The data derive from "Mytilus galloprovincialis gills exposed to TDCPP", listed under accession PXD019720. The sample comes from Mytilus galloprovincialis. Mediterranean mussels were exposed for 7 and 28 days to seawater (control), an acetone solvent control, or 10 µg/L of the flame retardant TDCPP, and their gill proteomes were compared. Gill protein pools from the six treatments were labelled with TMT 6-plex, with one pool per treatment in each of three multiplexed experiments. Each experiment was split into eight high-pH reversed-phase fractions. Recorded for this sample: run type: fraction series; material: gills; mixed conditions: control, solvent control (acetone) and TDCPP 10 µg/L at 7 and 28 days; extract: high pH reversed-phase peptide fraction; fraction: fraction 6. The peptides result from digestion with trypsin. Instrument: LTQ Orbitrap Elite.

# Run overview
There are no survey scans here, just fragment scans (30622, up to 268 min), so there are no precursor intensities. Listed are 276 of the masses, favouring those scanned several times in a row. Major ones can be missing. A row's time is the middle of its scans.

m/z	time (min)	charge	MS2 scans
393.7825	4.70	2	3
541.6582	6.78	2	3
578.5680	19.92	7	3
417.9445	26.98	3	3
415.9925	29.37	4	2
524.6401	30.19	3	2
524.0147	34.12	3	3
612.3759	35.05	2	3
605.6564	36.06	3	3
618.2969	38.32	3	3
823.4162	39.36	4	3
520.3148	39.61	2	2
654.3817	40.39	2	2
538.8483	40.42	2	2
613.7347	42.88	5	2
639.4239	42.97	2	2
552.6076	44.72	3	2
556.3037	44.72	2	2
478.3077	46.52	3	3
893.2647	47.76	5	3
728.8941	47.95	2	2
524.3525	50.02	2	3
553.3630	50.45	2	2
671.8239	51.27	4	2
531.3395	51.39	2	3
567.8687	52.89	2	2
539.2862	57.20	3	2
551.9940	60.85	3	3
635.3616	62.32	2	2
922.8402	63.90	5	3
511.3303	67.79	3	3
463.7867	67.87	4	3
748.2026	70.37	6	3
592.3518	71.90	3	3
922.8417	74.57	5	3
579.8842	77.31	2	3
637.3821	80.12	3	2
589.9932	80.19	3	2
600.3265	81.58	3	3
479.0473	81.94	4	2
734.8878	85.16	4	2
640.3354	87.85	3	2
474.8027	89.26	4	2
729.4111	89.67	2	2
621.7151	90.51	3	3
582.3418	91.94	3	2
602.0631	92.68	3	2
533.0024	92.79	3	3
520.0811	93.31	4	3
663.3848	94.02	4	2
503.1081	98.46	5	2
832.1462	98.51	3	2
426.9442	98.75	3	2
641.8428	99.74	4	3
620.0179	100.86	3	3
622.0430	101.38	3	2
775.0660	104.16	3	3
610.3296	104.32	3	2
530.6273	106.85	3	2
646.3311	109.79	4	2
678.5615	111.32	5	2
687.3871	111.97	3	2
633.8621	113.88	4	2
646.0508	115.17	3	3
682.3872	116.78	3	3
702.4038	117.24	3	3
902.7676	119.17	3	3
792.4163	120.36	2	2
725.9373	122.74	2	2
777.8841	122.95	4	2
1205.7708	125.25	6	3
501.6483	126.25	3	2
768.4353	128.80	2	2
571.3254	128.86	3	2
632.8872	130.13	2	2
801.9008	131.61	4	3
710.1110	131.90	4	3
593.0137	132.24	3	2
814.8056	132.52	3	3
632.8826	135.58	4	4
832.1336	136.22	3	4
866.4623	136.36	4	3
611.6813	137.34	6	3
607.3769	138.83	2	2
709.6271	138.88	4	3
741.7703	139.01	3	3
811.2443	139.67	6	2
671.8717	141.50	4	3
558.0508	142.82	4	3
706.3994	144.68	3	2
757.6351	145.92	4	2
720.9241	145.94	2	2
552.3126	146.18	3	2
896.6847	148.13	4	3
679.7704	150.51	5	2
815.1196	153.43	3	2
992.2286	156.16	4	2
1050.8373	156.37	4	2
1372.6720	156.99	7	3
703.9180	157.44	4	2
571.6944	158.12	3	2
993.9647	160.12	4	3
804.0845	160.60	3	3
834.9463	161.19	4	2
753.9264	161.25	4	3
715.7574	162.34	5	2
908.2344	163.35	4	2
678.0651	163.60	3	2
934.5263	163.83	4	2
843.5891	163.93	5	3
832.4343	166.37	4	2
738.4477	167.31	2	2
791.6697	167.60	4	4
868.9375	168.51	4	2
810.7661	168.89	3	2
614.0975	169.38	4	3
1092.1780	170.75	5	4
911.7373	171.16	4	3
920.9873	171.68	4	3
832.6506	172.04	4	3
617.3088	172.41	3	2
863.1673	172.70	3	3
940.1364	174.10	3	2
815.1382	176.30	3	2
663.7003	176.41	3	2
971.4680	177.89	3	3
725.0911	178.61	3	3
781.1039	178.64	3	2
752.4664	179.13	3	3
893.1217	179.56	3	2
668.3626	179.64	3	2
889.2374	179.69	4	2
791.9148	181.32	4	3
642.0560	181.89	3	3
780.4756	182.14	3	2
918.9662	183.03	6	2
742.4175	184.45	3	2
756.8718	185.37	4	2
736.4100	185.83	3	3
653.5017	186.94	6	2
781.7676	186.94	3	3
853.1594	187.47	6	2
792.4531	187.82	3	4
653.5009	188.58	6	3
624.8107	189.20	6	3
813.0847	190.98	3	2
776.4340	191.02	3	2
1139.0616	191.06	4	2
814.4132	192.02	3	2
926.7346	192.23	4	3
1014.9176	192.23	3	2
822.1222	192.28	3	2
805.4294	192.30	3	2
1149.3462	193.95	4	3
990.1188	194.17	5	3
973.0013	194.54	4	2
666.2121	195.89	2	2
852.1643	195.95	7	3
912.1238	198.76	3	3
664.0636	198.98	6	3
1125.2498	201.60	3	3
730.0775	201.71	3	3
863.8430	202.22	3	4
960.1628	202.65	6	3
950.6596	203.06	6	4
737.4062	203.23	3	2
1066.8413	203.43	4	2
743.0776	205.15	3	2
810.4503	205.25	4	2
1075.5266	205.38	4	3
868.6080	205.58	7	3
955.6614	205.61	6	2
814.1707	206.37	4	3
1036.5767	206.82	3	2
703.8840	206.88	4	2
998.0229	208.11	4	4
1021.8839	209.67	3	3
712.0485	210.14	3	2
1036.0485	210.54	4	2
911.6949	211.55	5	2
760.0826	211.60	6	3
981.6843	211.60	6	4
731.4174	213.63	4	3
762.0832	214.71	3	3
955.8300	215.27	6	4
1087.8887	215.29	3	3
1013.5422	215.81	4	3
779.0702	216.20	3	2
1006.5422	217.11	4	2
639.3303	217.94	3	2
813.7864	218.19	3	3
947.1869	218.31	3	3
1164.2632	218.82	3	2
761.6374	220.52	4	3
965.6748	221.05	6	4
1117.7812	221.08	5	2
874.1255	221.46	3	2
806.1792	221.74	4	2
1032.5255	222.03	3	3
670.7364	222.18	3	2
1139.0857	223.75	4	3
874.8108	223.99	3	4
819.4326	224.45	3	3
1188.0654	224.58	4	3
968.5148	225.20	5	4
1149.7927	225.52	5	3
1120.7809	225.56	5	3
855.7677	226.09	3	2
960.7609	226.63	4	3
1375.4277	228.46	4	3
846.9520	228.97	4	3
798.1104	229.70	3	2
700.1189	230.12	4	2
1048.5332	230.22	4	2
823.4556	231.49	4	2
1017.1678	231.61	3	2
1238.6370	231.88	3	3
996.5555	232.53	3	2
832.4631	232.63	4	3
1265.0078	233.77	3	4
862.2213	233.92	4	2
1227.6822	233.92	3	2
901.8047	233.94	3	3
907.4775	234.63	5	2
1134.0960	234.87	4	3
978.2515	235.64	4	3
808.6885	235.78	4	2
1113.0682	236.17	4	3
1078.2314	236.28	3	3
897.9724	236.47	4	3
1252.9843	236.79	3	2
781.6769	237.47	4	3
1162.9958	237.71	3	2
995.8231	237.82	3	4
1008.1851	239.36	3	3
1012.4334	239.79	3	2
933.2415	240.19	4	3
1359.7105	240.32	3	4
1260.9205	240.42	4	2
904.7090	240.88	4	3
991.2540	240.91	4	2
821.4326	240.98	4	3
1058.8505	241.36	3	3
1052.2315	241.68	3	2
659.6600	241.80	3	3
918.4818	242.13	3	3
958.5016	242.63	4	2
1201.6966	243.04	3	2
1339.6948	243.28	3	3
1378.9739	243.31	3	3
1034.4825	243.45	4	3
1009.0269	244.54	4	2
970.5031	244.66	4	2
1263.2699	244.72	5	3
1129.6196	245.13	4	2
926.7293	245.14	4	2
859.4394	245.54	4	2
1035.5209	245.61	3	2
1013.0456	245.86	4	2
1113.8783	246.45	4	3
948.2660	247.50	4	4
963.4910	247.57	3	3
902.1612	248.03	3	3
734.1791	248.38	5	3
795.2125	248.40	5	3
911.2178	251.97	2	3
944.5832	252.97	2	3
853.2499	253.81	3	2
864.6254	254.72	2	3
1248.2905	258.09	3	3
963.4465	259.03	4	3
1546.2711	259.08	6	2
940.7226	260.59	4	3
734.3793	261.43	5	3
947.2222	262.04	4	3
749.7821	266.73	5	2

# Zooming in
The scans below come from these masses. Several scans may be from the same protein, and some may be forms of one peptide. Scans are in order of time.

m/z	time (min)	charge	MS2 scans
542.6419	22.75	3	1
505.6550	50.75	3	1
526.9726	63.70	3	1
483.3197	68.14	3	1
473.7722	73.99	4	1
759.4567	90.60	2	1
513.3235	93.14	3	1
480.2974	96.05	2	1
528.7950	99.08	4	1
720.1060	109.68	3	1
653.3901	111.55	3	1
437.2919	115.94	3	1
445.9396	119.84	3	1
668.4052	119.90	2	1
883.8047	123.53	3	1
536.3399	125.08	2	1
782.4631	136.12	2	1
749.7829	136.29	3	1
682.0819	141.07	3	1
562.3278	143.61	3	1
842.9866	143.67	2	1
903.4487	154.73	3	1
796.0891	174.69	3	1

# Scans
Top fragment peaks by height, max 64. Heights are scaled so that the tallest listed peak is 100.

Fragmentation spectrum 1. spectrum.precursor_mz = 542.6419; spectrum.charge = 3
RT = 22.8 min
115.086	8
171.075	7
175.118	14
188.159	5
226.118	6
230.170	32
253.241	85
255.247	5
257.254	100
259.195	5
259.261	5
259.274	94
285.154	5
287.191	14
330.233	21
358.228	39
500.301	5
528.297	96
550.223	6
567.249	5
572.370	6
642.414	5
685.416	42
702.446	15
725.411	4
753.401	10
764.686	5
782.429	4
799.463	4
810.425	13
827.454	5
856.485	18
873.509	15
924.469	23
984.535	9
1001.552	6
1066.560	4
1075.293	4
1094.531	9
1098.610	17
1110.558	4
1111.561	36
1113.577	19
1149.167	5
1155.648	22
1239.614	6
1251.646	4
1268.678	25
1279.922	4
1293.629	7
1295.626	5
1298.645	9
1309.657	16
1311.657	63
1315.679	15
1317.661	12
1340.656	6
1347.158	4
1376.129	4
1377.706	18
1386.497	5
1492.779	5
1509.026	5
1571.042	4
Rank 1: [+229.1629]-GAP[+15.9949]GPQGNP[+15.9949]GK[+229.1629]R
Certainty: likely
Lower-ranked matches: none found
Source protein: Collagen, type V/XI/XXIV/XXVII, alpha (MGAL_10B040765, A0A8B6G747), if the peptide is right
Labelled peaks: 528.297 [b4+], 685.416 [y4-NH3+], 358.228 [b2+], 230.170 [intact tag], 1268.678 [y10+], 924.469 [b8+], 1155.648 [y9+], 330.233 [a2+], 856.485 [y6-NH3+], 1098.610 [y8+], 873.509 [y6+], 702.446 [y4+], 175.118 [y1+], 287.191 [b1+], 810.425 [b7+], 753.401 [b6+], 984.535 [y7-NH3+], 1094.531 [b10+], 572.370 [y3-NH3+], 1001.552 [y7+], 567.249 [P[+15.9949]GPQGN internal], 500.301 [a4+], 259.195 [a1+], 725.411 [a6+], 782.429 [a7+], 1251.646 [y10-NH3+], 799.463 [y5-NH3+]

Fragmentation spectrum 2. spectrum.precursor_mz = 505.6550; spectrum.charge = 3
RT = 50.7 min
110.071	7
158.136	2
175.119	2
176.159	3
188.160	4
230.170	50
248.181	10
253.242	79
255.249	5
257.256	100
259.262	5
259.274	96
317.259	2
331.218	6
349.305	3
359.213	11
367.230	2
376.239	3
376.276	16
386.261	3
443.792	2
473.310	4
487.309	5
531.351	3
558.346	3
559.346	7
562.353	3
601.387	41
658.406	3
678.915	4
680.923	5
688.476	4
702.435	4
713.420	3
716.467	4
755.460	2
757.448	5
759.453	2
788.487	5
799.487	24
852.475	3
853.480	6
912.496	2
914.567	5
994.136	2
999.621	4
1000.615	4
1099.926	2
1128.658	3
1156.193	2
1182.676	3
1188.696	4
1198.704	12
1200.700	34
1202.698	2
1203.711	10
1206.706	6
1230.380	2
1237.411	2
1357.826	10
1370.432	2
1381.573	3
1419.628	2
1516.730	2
Rank 1: [+229.1629]-EK[+229.1629]PTPQK[+229.1629]
Certainty: probable
Lower-ranked matches: none found
Source protein: Protein DEK (MGAL_10B037649, A0A8B6DCF7)
Labelled peaks: 230.170 [intact tag], 601.387 [y3+], 799.487 [y5+], 376.276 [y1+], 359.213 [b1+], 331.218 [a1+], 487.309 [y2-NH3+], 914.567 [b4+], 716.467 [b2+], 688.476 [a2+], 702.435 [y4+]

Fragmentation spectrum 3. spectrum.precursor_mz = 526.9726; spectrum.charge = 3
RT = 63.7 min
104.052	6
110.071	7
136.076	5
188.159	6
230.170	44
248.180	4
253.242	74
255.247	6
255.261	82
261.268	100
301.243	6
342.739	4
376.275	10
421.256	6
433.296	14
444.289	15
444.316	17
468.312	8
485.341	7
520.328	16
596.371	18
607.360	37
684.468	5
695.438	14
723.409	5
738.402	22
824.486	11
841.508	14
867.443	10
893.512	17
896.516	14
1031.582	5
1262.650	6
Rank 1: [+229.1629]-RVQVEMSSGK[+229.1629]
Certainty: confident
Lower-ranked matches: none found
Source protein: Splicing factor, arginine/serine-rich 3 (MGAL_10B064556, A0A8B6HGF0)
Labelled peaks: 230.170 [intact tag], 607.360 [y4+], 738.402 [y5+], 596.371 [b3-NH3+], 520.328 [y3+], 433.296 [y2+], 841.508 [b5+], 695.438 [b4-NH3+], 824.486 [b5-NH3+], 376.275 [y1+], 867.443 [y6+], 468.312 [b2-NH3+], 485.341 [b2+], 421.256 [b5++], 104.052 [M immonium]

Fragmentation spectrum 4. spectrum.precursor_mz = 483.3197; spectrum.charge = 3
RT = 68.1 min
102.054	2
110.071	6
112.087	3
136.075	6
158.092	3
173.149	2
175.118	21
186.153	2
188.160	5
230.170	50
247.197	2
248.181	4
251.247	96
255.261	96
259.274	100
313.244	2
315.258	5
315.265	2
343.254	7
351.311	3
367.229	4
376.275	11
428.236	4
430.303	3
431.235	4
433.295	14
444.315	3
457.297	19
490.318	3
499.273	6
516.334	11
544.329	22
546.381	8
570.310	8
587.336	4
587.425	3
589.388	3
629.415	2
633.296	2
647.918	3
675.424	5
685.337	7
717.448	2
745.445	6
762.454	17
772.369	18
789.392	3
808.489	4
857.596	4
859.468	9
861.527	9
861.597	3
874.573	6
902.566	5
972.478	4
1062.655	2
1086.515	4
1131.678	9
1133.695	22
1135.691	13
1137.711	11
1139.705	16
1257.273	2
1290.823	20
Rank 1: [+229.1629]-K[+229.1629]VSEIGK[+229.1629]
Certainty: probable
Lower-ranked matches: none found
Source protein: Cilia- and flagella-associated protein 43 (MGAL_10B058930, A0A8B6DYY6)
Labelled peaks: 230.170 [intact tag], 762.454 [y5+], 433.295 [y2+], 376.275 [y1+], 861.527 [y6+], 546.381 [y3+], 874.573 [a4+], 902.566 [b4+], 675.424 [y4+], 587.425 [b1+], 102.054 [E immonium]
Likely also present: [+229.1629]-LNSLSDAANRR/3 at m/z 482.61, with 175.118 [y1+], 457.297 [b2+], 544.329 [b3+], 587.336 [y5+], 789.392 [y7+], 859.468 [b6+]

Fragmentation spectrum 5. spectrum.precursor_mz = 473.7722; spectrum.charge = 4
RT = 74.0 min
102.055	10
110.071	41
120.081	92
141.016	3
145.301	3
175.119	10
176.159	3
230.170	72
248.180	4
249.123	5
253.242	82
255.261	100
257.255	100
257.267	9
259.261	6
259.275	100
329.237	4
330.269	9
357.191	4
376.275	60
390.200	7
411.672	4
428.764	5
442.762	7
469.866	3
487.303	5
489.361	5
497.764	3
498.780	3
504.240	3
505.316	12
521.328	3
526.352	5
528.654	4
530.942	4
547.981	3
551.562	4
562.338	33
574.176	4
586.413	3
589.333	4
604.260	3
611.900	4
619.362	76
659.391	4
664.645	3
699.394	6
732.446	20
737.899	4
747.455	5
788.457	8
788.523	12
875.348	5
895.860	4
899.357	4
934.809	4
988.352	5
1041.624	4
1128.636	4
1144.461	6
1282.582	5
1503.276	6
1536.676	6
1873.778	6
Rank 1: [+229.1629]-C[+57.0215]K[+229.1629]HFELGGEK[+229.1629]
Certainty: confident
Lower-ranked matches: none found
Source protein: E3 ubiquitin-protein ligase NRDP1 (MGAL_10B069036, A0A8B6DH00)
Labelled peaks: 120.081 [F immonium], 619.362 [y4+], 230.170 [intact tag], 376.275 [y1+], 110.071 [H immonium], 562.338 [y3+], 732.446 [y5+], 505.316 [y2+], 102.055 [E immonium], 390.200 [b1+], 442.762 [b3++], 487.303 [y2-H2O+], 747.455 [b2+]

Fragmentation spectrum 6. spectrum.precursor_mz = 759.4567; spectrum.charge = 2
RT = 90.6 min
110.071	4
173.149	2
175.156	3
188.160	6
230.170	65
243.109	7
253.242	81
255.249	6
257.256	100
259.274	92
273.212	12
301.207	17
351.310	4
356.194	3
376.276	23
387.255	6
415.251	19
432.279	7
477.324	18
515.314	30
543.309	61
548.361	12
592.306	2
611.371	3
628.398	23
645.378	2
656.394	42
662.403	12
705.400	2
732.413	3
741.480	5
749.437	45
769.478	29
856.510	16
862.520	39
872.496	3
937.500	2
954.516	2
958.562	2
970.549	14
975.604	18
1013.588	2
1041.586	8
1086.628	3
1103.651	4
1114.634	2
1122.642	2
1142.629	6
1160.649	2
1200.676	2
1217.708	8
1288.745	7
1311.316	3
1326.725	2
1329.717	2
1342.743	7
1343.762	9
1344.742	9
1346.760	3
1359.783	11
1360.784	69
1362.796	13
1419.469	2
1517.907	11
Rank 1: [+229.1629]-ANQIISNATK[+229.1629]
Certainty: confident
Lower-ranked matches: none found
Source protein: Phosphoacetylglucosamine mutase (MGAL_10B002635, A0A8B6DE11)
Labelled peaks: 230.170 [intact tag], 543.309 [b3+], 749.437 [y5+], 656.394 [b4+], 862.520 [y6+], 515.314 [a3+], 769.478 [b5+], 376.276 [y1+], 628.398 [a4+], 415.251 [b2+], 975.604 [y7+], 477.324 [y2+], 301.207 [b1+], 856.510 [b6+], 970.549 [b7+], 662.403 [y4+], 273.212 [a1+], 548.361 [y3+], 1517.907 [precursor+], 1041.586 [b8+], 1217.708 [y9+], 243.109 [NQ internal], 1142.629 [b9+], 387.255 [a2+], 741.480 [a5+], 356.194 [NQI internal], 732.413 [y5-NH3+], 1086.628 [y8-NH3+], 1200.676 [y9-NH3+], 645.378 [y4-NH3+], 1013.588 [a8+]

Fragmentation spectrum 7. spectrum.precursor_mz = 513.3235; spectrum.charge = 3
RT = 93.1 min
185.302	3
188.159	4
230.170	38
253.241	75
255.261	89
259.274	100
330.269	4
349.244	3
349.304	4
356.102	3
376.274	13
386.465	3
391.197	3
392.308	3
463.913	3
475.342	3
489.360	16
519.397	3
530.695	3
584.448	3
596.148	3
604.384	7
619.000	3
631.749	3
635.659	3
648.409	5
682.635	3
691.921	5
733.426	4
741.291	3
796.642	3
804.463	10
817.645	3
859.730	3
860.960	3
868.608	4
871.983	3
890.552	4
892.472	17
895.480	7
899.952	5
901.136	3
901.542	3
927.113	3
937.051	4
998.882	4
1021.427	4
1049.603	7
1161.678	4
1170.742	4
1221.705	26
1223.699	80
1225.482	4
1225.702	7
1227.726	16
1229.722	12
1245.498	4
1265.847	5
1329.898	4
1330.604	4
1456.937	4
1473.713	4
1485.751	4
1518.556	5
Rank 1: [+229.1629]-FK[+229.1629]AEDLK[+229.1629]
Certainty: probable
Lower-ranked matches: none found
Source protein: Protein DEK (MGAL_10B037649, A0A8B6DCF7)
Labelled peaks: 230.170 [intact tag], 489.360 [y2+], 376.274 [y1+], 804.463 [y5+], 604.384 [y3+], 1049.603 [b5+], 733.426 [y4+], 349.244 [a1+]

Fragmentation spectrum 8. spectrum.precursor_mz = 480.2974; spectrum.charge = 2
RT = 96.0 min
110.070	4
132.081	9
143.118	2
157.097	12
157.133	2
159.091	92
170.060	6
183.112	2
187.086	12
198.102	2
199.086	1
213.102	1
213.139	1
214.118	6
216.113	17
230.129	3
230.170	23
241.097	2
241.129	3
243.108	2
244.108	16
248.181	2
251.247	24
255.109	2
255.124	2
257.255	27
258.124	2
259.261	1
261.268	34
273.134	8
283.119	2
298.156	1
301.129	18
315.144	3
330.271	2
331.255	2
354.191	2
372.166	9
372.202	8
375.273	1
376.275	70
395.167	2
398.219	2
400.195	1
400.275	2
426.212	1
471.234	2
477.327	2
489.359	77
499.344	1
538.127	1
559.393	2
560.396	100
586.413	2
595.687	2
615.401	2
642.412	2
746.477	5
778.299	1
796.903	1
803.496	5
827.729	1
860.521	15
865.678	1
Rank 1: VGGWALK[+229.1629]
Certainty: confident
Lower-ranked matches: none found
Source protein: Uncharacterized protein (MGAL_10B004155, A0A8B6H9Y8)
Labelled peaks: 560.396 [y3+], 159.091 [W immonium], 489.359 [y2+], 376.275 [y1+], 230.170 [intact tag], 301.129 [GGW internal], 216.113 [GW-CO internal], 244.108 [GW internal], 860.521 [y6+], 157.097 [b2+], 372.166 [GGWA internal], 372.202 [a4+], 214.118 [b3+], 746.477 [y4+], 803.496 [y5+], 230.129 [WA-CO internal], 315.144 [GWA internal], 471.234 [b5+], 258.124 [WA internal], 400.195 [b4+]

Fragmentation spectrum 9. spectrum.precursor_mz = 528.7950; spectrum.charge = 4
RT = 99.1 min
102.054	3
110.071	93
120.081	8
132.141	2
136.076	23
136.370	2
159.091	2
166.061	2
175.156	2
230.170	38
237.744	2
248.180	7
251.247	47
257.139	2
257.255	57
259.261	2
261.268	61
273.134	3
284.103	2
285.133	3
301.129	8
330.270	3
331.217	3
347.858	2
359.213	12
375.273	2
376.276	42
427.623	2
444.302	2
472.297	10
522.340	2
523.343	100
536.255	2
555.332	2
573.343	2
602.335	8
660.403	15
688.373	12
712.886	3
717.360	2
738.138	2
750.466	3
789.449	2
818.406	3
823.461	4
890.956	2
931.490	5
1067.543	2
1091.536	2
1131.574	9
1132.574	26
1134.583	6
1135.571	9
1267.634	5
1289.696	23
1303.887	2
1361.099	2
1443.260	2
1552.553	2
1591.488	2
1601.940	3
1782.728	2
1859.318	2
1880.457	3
Rank 1: [+229.1629]-ELTDK[+229.1629]EDYHFK[+229.1629]
Certainty: confident
Lower-ranked matches: none found
Source protein: Uncharacterized protein (MGAL_10B004155, A0A8B6H9Y8)
Labelled peaks: 523.343 [y2+], 110.071 [H immonium], 376.276 [y1+], 230.170 [intact tag], 1289.696 [b7+], 136.076 [Y immonium], 660.403 [y3+], 688.373 [b4+], 359.213 [b1+], 472.297 [b2+], 602.335 [DK[+229.1629]E internal], 120.081 [F immonium], 301.129 [YH internal], 823.461 [y4+], 331.217 [a1+], 285.133 [HF internal], 102.054 [E immonium], 273.134 [YH-CO internal], 573.343 [b3+], 555.332 [b3-H2O+], 1067.543 [y6+], 717.360 [DK[+229.1629]ED internal], 444.302 [a2+], 257.139 [HF-CO internal]

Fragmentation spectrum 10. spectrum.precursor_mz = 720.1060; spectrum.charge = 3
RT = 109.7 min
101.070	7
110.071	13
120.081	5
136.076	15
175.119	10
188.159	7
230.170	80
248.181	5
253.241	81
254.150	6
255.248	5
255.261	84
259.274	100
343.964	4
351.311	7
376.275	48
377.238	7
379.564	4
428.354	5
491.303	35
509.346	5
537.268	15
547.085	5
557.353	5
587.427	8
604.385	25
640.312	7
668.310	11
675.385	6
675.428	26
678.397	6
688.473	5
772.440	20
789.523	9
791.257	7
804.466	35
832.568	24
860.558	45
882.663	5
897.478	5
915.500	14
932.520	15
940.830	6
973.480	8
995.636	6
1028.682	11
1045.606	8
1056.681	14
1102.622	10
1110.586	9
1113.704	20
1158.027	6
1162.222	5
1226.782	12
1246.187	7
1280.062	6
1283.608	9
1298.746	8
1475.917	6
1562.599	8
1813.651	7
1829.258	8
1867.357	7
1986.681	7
Rank 1: [+229.1629]-K[+229.1629]TTAPVGLQEAIDK[+229.1629]
Certainty: confident
Lower-ranked matches: none found
Source protein: Phosphoacetylglucosamine mutase (MGAL_10B002635, A0A8B6DE11)
Labelled peaks: 230.170 [intact tag], 376.275 [y1+], 860.558 [b4+], 491.303 [y2+], 804.466 [y5+], 675.428 [y4+], 604.385 [y3+], 832.568 [a4+], 1113.704 [b7+], 932.520 [y6+], 915.500 [y6-NH3+], 1056.681 [b6+], 1226.782 [b8+], 1028.682 [a6+], 1102.622 [y8+], 789.523 [b3+], 587.427 [b1+], 1298.746 [y10+], 1045.606 [y7+], 101.070 [Q immonium], 254.150 [PVG internal], 557.353 [b7++], 688.473 [b2+]

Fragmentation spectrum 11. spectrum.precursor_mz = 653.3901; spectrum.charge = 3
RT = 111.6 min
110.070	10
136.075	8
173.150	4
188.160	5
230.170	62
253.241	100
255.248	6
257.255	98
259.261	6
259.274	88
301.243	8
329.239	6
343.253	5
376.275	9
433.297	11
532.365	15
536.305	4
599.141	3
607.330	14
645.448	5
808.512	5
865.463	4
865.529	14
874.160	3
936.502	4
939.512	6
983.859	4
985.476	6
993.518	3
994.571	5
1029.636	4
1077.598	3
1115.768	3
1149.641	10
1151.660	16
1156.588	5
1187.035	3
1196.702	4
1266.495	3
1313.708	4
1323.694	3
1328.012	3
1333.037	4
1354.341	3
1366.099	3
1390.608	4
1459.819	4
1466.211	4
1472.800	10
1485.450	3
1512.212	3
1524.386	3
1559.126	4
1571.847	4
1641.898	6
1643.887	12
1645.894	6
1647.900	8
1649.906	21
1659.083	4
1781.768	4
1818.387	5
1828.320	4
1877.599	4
Rank 1: [+229.1629]-VYDK[+229.1629]EGYIVGK[+229.1629]
Certainty: probable
Lower-ranked matches: none found
Source protein: Collagen, type V/XI/XXIV/XXVII, alpha (MGAL_10B040765, A0A8B6G747)
Labelled peaks: 230.170 [intact tag], 532.365 [y3+], 865.529 [y6+], 607.330 [b3+], 433.297 [y2+], 376.275 [y1+], 301.243 [a1+], 136.075 [Y immonium], 329.239 [b1+], 994.571 [y7+], 645.448 [y4+], 808.512 [y5+], 1313.708 [b7+]

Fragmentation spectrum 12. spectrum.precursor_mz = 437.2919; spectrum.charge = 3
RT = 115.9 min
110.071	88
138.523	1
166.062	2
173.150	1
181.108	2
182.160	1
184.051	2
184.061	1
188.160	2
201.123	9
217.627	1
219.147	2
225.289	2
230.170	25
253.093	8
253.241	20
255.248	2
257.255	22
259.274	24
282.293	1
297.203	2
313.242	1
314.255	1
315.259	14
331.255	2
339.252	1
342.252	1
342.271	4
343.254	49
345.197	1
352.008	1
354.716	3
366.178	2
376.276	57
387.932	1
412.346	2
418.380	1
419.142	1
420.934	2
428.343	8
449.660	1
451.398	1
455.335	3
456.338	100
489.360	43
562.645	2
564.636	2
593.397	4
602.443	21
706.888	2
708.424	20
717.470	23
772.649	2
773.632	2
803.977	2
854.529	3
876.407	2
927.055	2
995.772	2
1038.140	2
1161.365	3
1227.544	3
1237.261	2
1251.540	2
Rank 1: [+229.1629]-IIHDLIK[+229.1629]
Certainty: likely
Lower-ranked matches: [+229.1629]-LIHDLLK[+229.1629], unlikely
I/L variants: identical fragment masses.
Source protein: Cyclic nucleotide-binding domain-containing protein (MGAL_10B003172, A0A8B6H511)
Labelled peaks, taking the likeliest candidate: 456.338 [b2+], 110.071 [H immonium], 376.276 [y1+], 343.254 [b1+], 489.360 [y2+], 230.170 [intact tag], 717.470 [y4+], 602.443 [y3+], 708.424 [b4+], 315.259 [a1+], 428.343 [a2+], 253.093 [HD internal], 593.397 [b3+], 854.529 [y5+], 354.716 [b4++], 297.203 [b3++], 366.178 [IHD internal]

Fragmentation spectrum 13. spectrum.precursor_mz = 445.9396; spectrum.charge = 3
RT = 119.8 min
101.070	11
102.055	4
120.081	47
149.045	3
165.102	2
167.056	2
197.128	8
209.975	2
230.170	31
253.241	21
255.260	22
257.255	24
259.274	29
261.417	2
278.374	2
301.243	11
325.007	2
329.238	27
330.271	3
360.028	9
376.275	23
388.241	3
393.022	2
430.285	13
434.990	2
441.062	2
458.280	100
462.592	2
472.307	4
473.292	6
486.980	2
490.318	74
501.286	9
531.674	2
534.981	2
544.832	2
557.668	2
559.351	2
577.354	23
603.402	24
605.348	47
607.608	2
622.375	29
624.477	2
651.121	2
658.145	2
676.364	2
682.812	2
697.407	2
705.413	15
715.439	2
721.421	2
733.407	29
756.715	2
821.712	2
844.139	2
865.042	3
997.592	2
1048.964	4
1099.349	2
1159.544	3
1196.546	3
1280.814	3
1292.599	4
Rank 1: [+229.1629]-VEFQINK[+229.1629]
Certainty: confident
Lower-ranked matches: none found
Source protein: Protein DEK (MGAL_10B037649, A0A8B6DCF7)
Labelled peaks: 458.280 [b2+], 490.318 [y2+], 605.348 [b3+], 120.081 [F immonium], 230.170 [intact tag], 733.407 [b4+], 329.238 [b1+], 603.402 [y3+], 376.275 [y1+], 577.354 [a3+], 705.413 [a4+], 430.285 [a2+], 301.243 [a1+], 101.070 [Q immonium], 473.292 [y2-NH3+], 102.055 [E immonium], 472.307 [y2-H2O+]

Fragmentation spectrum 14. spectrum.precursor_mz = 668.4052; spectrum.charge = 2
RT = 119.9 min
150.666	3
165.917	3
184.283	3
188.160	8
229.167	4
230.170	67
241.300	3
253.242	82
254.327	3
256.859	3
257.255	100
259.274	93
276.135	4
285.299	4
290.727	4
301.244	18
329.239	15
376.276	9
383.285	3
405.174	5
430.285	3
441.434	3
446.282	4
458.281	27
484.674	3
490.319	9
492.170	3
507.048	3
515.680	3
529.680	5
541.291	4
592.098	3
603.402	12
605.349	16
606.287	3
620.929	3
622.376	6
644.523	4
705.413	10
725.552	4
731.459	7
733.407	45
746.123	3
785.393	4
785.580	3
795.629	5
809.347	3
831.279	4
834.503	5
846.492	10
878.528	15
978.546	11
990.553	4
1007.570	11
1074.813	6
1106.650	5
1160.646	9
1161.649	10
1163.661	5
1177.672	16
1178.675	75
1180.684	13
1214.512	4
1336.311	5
The same neutral mass as scan 13, at another charge and at about the same time. Recurring here: that scan's b1+, b2+, b3+, b4+, y1+, y2+ and y3+.
Rank 1: [+229.1629]-VEFQINK[+229.1629]
Certainty: confident
Lower-ranked matches: none found
Source protein: Protein DEK (MGAL_10B037649, A0A8B6DCF7)
Labelled peaks: 230.170 [intact tag], 733.407 [b4+], 458.281 [b2+], 301.244 [a1+], 605.349 [b3+], 329.239 [b1+], 878.528 [y5+], 603.402 [y3+], 1007.570 [y6+], 705.413 [a4+], 846.492 [b5+], 490.319 [y2+], 376.276 [y1+], 731.459 [y4+], 405.174 [EFQ internal], 990.553 [y6-NH3+], 430.285 [a2+]

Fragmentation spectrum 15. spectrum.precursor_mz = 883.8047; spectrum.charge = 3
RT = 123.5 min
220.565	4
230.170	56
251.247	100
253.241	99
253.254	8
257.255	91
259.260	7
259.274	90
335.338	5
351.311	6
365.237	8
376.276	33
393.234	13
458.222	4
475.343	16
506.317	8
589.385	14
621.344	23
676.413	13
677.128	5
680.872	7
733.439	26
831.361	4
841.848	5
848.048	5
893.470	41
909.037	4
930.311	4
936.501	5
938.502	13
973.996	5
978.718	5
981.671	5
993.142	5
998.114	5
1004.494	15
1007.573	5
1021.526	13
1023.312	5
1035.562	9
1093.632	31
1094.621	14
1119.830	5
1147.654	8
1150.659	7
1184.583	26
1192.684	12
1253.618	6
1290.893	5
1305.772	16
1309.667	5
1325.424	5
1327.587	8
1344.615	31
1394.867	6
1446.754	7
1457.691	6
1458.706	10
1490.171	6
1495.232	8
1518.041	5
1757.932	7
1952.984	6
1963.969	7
Rank 1: [+229.1629]-YIDK[+229.1629]DVIC[+57.0215]YQC[+57.0215]GSNVK[+229.1629]
Certainty: confident
Lower-ranked matches: none found
Source protein: Cilia- and flagella-associated protein 43 (MGAL_10B058930, A0A8B6DYY6)
Labelled peaks: 230.170 [intact tag], 893.470 [y6+], 376.276 [y1+], 1093.632 [b5+], 1344.615 [y9+], 733.439 [y5+], 1184.583 [y8+], 621.344 [b3+], 1305.772 [b7+], 475.343 [y2+], 1004.494 [y7-NH3+], 589.385 [y3+], 676.413 [y4+], 393.234 [b1+], 1021.526 [y7+], 1192.684 [b6+], 1458.706 [y10+ isotope], 1327.587 [y9-NH3+], 506.317 [b2+], 365.237 [a1+], 1457.691 [y10+]

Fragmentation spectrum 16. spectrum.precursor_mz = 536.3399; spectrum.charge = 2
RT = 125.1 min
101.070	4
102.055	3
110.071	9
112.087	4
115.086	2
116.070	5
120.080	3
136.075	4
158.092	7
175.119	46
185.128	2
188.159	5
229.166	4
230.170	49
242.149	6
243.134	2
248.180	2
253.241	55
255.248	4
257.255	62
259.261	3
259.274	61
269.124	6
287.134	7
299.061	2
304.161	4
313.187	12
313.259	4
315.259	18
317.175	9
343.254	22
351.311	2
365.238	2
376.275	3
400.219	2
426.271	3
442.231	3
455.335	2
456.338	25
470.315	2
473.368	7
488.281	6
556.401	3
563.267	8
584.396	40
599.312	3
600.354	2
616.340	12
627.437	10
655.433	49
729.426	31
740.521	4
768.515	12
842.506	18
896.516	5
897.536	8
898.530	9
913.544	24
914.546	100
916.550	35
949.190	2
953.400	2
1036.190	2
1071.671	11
Rank 1: [+229.1629]-LLQALER
Certainty: confident
Lower-ranked matches: none found
Source protein: H15 domain-containing protein (MGAL_10B093804, A0A8B6DHD7)
Labelled peaks: 655.433 [b4+], 230.170 [intact tag], 175.119 [y1+], 584.396 [b3+], 729.426 [y6+], 456.338 [b2+], 343.254 [b1+], 315.259 [a1+], 616.340 [y5+], 768.515 [b5+], 313.187 [LQA internal], 1071.671 [precursor+], 627.437 [a4+], 158.092 [y1-NH3+], 287.134 [y2-NH3+], 488.281 [y4+], 304.161 [y2+], 740.521 [a5+], 112.087 [R-NH3 immonium], 101.070 [Q immonium], 556.401 [a3+], 102.055 [E immonium], 599.312 [y5-NH3+], 426.271 [LQAL internal], 442.231 [QALE internal], 400.219 [y3-NH3+]

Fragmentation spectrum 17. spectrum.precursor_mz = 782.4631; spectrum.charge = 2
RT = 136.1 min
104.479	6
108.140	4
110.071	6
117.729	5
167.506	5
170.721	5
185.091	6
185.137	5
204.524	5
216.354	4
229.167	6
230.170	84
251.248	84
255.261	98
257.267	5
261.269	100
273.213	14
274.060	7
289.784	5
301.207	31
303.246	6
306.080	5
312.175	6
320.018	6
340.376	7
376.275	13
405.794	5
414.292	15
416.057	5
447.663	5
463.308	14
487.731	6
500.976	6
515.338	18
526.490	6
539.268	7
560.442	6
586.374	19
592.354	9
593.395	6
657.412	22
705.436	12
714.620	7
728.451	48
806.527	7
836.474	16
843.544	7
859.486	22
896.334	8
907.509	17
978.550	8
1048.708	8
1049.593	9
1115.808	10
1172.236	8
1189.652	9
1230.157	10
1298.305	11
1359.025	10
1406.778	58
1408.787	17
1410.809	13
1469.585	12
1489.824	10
Rank 1: [+229.1629]-ALTAAAMIESK[+229.1629]
Certainty: confident
Lower-ranked matches: none found
Source protein: Cilia- and flagella-associated protein 43 (MGAL_10B058930, A0A8B6DYY6)
Labelled peaks: 230.170 [intact tag], 728.451 [b6+], 301.207 [b1+], 657.412 [b5+], 859.486 [b7+], 586.374 [b4+], 515.338 [b3+], 907.509 [y6+], 836.474 [y5+], 414.292 [b2+], 273.213 [a1+], 463.308 [y2+], 376.275 [y1+], 705.436 [y4+], 1049.593 [y8+], 592.354 [y3+], 978.550 [y7+]

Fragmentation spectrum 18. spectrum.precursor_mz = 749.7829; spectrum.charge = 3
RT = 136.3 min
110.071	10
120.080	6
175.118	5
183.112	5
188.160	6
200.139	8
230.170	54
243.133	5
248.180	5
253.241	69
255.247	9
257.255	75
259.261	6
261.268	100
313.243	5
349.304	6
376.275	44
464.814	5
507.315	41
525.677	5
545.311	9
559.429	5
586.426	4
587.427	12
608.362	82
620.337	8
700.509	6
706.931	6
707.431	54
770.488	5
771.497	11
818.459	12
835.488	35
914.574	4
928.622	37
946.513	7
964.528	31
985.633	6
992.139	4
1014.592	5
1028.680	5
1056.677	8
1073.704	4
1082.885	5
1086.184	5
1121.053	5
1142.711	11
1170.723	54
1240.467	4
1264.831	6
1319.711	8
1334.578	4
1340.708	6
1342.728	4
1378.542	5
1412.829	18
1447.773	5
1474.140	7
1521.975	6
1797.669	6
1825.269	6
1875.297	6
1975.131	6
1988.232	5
Rank 1: [+229.1629]-K[+229.1629]ILDGANLEQVTMK[+229.1629]
Certainty: confident
Lower-ranked matches: none found
Source protein: Protein DEK (MGAL_10B037649, A0A8B6DCF7)
Labelled peaks: 608.362 [y3+], 707.431 [y4+], 1170.723 [b7+], 230.170 [intact tag], 376.275 [y1+], 507.315 [y2+], 928.622 [b4+], 835.488 [y5+], 964.528 [y6+], 587.427 [b1+], 818.459 [y5-NH3+], 1056.677 [b6+], 1319.711 [y10+], 946.513 [y6-H2O+], 706.931 [b9++], 985.633 [b5+], 700.509 [b2+], 1028.680 [a6+], 464.814 [b4++], 559.429 [a1+], 243.133 [LE internal]

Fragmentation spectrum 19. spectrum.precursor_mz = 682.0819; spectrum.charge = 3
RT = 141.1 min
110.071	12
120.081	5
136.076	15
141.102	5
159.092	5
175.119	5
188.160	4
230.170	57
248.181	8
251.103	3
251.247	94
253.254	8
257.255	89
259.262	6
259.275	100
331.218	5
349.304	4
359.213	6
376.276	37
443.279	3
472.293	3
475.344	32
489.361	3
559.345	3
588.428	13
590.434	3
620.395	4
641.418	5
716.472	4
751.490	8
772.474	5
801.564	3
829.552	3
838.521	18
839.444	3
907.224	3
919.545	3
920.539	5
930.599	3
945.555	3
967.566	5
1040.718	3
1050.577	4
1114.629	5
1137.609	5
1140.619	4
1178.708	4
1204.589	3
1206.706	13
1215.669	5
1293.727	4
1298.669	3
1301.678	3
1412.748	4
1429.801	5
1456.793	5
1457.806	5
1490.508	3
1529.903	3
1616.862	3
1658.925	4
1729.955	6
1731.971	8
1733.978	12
Rank 1: [+229.1629]-EK[+229.1629]LTFESYIVK[+229.1629]
Certainty: confident
Lower-ranked matches: none found
Source protein: Cyclic nucleotide-binding domain-containing protein (MGAL_10B003172, A0A8B6H511)
Labelled peaks: 230.170 [intact tag], 376.276 [y1+], 475.344 [y2+], 838.521 [y5+], 136.076 [Y immonium], 588.428 [y3+], 1206.706 [b6+], 751.490 [y4+], 359.213 [b1+], 1114.629 [y7+], 120.081 [F immonium], 331.218 [a1+], 1457.806 [b8+ isotope], 1215.669 [y8+], 967.566 [y6+], 1456.793 [b8+], 1293.727 [b7+], 716.472 [b2+], 1178.708 [a6+], 801.564 [a3+], 829.552 [b3+], 930.599 [b4+]

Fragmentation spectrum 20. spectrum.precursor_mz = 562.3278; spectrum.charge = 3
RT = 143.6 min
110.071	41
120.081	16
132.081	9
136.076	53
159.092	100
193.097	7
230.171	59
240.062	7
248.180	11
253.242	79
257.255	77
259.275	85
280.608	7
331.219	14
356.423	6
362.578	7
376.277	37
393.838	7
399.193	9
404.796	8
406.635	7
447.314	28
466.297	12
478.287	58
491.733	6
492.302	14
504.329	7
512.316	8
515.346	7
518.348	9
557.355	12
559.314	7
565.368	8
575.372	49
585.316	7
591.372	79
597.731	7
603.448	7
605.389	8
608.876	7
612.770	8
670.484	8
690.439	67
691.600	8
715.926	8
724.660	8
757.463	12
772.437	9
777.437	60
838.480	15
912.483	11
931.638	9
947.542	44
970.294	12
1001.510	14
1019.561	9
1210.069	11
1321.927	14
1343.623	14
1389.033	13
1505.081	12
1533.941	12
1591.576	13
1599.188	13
Rank 1: [+229.1629]-VYIGDLGYGAAK[+229.1629]
Certainty: confident
Lower-ranked matches: none found
Source protein: Splicing factor, arginine/serine-rich 3 (MGAL_10B064556, A0A8B6HGF0)
Labelled peaks: 777.437 [b5+], 230.171 [intact tag], 136.076 [Y immonium], 575.372 [y4+], 947.542 [b7+], 376.277 [y1+], 447.314 [y2+], 492.302 [b2+], 518.348 [y3+], 605.389 [b3+]

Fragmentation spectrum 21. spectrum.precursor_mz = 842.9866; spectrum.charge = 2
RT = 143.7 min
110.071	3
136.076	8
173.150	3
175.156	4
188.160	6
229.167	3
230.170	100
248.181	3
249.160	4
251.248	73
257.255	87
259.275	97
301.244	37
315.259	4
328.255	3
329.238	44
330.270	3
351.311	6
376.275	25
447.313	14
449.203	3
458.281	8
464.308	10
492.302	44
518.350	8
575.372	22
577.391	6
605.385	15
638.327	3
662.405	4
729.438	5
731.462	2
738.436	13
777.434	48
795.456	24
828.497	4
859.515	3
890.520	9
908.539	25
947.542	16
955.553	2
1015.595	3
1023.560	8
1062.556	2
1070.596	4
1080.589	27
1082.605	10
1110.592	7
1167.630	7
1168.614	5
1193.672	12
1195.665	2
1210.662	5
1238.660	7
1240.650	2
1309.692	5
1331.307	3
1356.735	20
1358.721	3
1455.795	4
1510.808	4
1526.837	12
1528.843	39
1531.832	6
The same neutral mass as scan 20, at another charge and at about the same time. Shared peaks include that scan's b2+, b3+, b5+, b7+, y1+, y2+, y3+ and y4+.
Rank 1: [+229.1629]-VYIGDLGYGAAK[+229.1629]
Certainty: confident
Lower-ranked matches: none found
Source protein: Splicing factor, arginine/serine-rich 3 (MGAL_10B064556, A0A8B6HGF0)
Labelled peaks: 230.170 [intact tag], 777.434 [b5+], 329.238 [b1+], 492.302 [b2+], 301.244 [a1+], 1080.589 [y9+], 908.539 [y7+], 376.275 [y1+], 795.456 [y6+], 575.372 [y4+], 1356.735 [y11+], 947.542 [b7+], 605.385 [b3+], 447.313 [y2+], 738.436 [y5+], 1193.672 [y10+], 464.308 [a2+], 890.520 [b6+], 518.350 [y3+], 1023.560 [y8+], 136.076 [Y immonium], 1238.660 [b10+], 1167.630 [b9+], 577.391 [a3+], 1210.662 [a10+], 1309.692 [b11+], 662.405 [b4+], 449.203 [YIGD internal]

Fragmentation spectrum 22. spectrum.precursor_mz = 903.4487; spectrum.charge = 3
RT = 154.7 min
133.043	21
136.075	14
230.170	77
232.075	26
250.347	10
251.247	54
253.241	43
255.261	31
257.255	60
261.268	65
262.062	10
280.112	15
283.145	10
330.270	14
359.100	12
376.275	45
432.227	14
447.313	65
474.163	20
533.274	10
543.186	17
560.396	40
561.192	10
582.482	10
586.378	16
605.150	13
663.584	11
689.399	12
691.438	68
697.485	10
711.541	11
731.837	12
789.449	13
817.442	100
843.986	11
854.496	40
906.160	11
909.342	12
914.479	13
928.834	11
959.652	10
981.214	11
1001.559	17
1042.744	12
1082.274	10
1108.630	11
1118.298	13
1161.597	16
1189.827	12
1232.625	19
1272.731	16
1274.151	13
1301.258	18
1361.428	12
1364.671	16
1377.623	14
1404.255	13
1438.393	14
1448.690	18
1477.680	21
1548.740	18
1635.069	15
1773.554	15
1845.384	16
Rank 1: AC[+57.0215]LDK[+229.1629]PSC[+57.0215]ESVAC[+57.0215]FYMLAK[+229.1629]
Certainty: confident
Lower-ranked matches: none found
Source protein: Uncharacterized protein (MGAL_10B004155, A0A8B6H9Y8)
Labelled peaks: 817.442 [b5+], 230.170 [intact tag], 691.438 [y4+], 447.313 [y2+], 376.275 [y1+], 854.496 [y5+], 560.396 [y3+], 232.075 [b2+], 133.043 [C(cam) immonium], 474.163 [PSC[+57.0215]E internal], 1232.625 [y8+], 1001.559 [y6+], 586.378 [LDK[+229.1629] internal], 1161.597 [y7+], 136.075 [Y immonium], 1377.623 [b10+], 789.449 [a5+], 914.479 [b6+], 561.192 [PSC[+57.0215]ES internal]

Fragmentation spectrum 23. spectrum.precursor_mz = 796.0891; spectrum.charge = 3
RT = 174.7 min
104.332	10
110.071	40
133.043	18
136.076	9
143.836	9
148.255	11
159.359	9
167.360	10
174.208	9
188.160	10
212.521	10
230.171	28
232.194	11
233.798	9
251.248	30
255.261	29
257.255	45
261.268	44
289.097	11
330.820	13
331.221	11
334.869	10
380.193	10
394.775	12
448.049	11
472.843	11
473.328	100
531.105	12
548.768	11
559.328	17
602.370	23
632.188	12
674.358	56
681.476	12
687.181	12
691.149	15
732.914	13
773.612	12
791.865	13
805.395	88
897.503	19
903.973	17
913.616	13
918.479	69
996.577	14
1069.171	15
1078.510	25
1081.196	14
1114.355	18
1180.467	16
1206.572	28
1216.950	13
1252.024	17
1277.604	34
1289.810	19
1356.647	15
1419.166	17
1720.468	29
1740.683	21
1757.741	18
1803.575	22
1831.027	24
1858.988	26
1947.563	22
Rank 1: [+229.1629]-TIDDMIC[+57.0215]QAIVASHEPK[+229.1629]
Certainty: confident
Lower-ranked matches: none found
Source protein: H15 domain-containing protein (MGAL_10B093804, A0A8B6DHD7)
Labelled peaks: 473.328 [y2+], 805.395 [b5+], 918.479 [b6+], 674.358 [b4+], 110.071 [H immonium], 1277.604 [b9+], 230.171 [intact tag], 1206.572 [b8+], 1078.510 [b7+], 602.370 [y3+], 897.503 [y6+], 133.043 [C(cam) immonium], 559.328 [b3+], 996.577 [y7+], 331.221 [b1+]

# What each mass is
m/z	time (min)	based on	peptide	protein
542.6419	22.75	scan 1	[+229.1629]-GAP[+15.9949]GPQGNP[+15.9949]GK[+229.1629]R (uncertain)	Collagen, type V/XI/XXIV/XXVII, alpha (A0A8B6G747), if the peptide is right
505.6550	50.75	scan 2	[+229.1629]-EK[+229.1629]PTPQK[+229.1629]	Protein DEK (A0A8B6DCF7)
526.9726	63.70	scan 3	[+229.1629]-RVQVEMSSGK[+229.1629]	Splicing factor, arginine/serine-rich 3 (A0A8B6HGF0)
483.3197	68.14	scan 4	[+229.1629]-K[+229.1629]VSEIGK[+229.1629]	Cilia- and flagella-associated protein 43 (A0A8B6DYY6)
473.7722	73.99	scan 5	[+229.1629]-C[+57.0215]K[+229.1629]HFELGGEK[+229.1629]	E3 ubiquitin-protein ligase NRDP1 (A0A8B6DH00)
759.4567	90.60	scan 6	[+229.1629]-ANQIISNATK[+229.1629]	Phosphoacetylglucosamine mutase (A0A8B6DE11)
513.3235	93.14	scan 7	[+229.1629]-FK[+229.1629]AEDLK[+229.1629]	Protein DEK (A0A8B6DCF7)
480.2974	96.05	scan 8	VGGWALK[+229.1629]	Uncharacterized protein (A0A8B6H9Y8)
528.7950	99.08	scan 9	[+229.1629]-ELTDK[+229.1629]EDYHFK[+229.1629]	Uncharacterized protein (A0A8B6H9Y8)
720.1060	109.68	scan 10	[+229.1629]-K[+229.1629]TTAPVGLQEAIDK[+229.1629]	Phosphoacetylglucosamine mutase (A0A8B6DE11)
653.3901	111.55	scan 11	[+229.1629]-VYDK[+229.1629]EGYIVGK[+229.1629]	Collagen, type V/XI/XXIV/XXVII, alpha (A0A8B6G747)
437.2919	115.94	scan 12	[+229.1629]-IIHDLIK[+229.1629] (I or L uncertain)	Cyclic nucleotide-binding domain-containing protein (A0A8B6H511)
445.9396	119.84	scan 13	[+229.1629]-VEFQINK[+229.1629]	Protein DEK (A0A8B6DCF7)
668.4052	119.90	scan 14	[+229.1629]-VEFQINK[+229.1629]	Protein DEK (A0A8B6DCF7)
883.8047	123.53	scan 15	[+229.1629]-YIDK[+229.1629]DVIC[+57.0215]YQC[+57.0215]GSNVK[+229.1629]	Cilia- and flagella-associated protein 43 (A0A8B6DYY6)
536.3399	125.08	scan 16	[+229.1629]-LLQALER	H15 domain-containing protein (A0A8B6DHD7)
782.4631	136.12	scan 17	[+229.1629]-ALTAAAMIESK[+229.1629]	Cilia- and flagella-associated protein 43 (A0A8B6DYY6)
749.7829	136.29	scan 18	[+229.1629]-K[+229.1629]ILDGANLEQVTMK[+229.1629]	Protein DEK (A0A8B6DCF7)
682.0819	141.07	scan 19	[+229.1629]-EK[+229.1629]LTFESYIVK[+229.1629]	Cyclic nucleotide-binding domain-containing protein (A0A8B6H511)
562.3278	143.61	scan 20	[+229.1629]-VYIGDLGYGAAK[+229.1629]	Splicing factor, arginine/serine-rich 3 (A0A8B6HGF0)
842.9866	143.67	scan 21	[+229.1629]-VYIGDLGYGAAK[+229.1629]	Splicing factor, arginine/serine-rich 3 (A0A8B6HGF0)
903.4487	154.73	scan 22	AC[+57.0215]LDK[+229.1629]PSC[+57.0215]ESVAC[+57.0215]FYMLAK[+229.1629]	Uncharacterized protein (A0A8B6H9Y8)
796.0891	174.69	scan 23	[+229.1629]-TIDDMIC[+57.0215]QAIVASHEPK[+229.1629]	H15 domain-containing protein (A0A8B6DHD7)

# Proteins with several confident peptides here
- Scans 2, 7, 13, 14 and 18: 4 peptides of Protein DEK (MGAL_10B037649, A0A8B6DCF7). These scans cover residues 178-191, 384-390 and 429-442 of its 473 residues.
- Scans 3, 20 and 21: 2 peptides of Splicing factor, arginine/serine-rich 3 (MGAL_10B064556, A0A8B6HGF0). These scans cover residues 115-126 and 178-187 of its 270 residues.
- Scans 4, 15 and 17: 3 peptides of Cilia- and flagella-associated protein 43 (MGAL_10B058930, A0A8B6DYY6). These scans cover residues 22-37, 1089-1095 and 1314-1324 of its 1732 residues.
- Scans 6 and 10: 2 peptides of Phosphoacetylglucosamine mutase (MGAL_10B002635, A0A8B6DE11). These scans cover residues 433-442 and 522-535 of its 591 residues.
- Scans 8, 9 and 22: 3 peptides of Uncharacterized protein (MGAL_10B004155, A0A8B6H9Y8). These scans cover residues 142-178 of its 230 residues.
- Scans 12 and 19: 2 peptides of Cyclic nucleotide-binding domain-containing protein (MGAL_10B003172, A0A8B6H511). These scans cover residues 83-89 and 250-260 of its 457 residues.
- Scans 16 and 23: 2 peptides of H15 domain-containing protein (MGAL_10B093804, A0A8B6DHD7). These scans cover residues 207-213 and 417-433 of its 534 residues.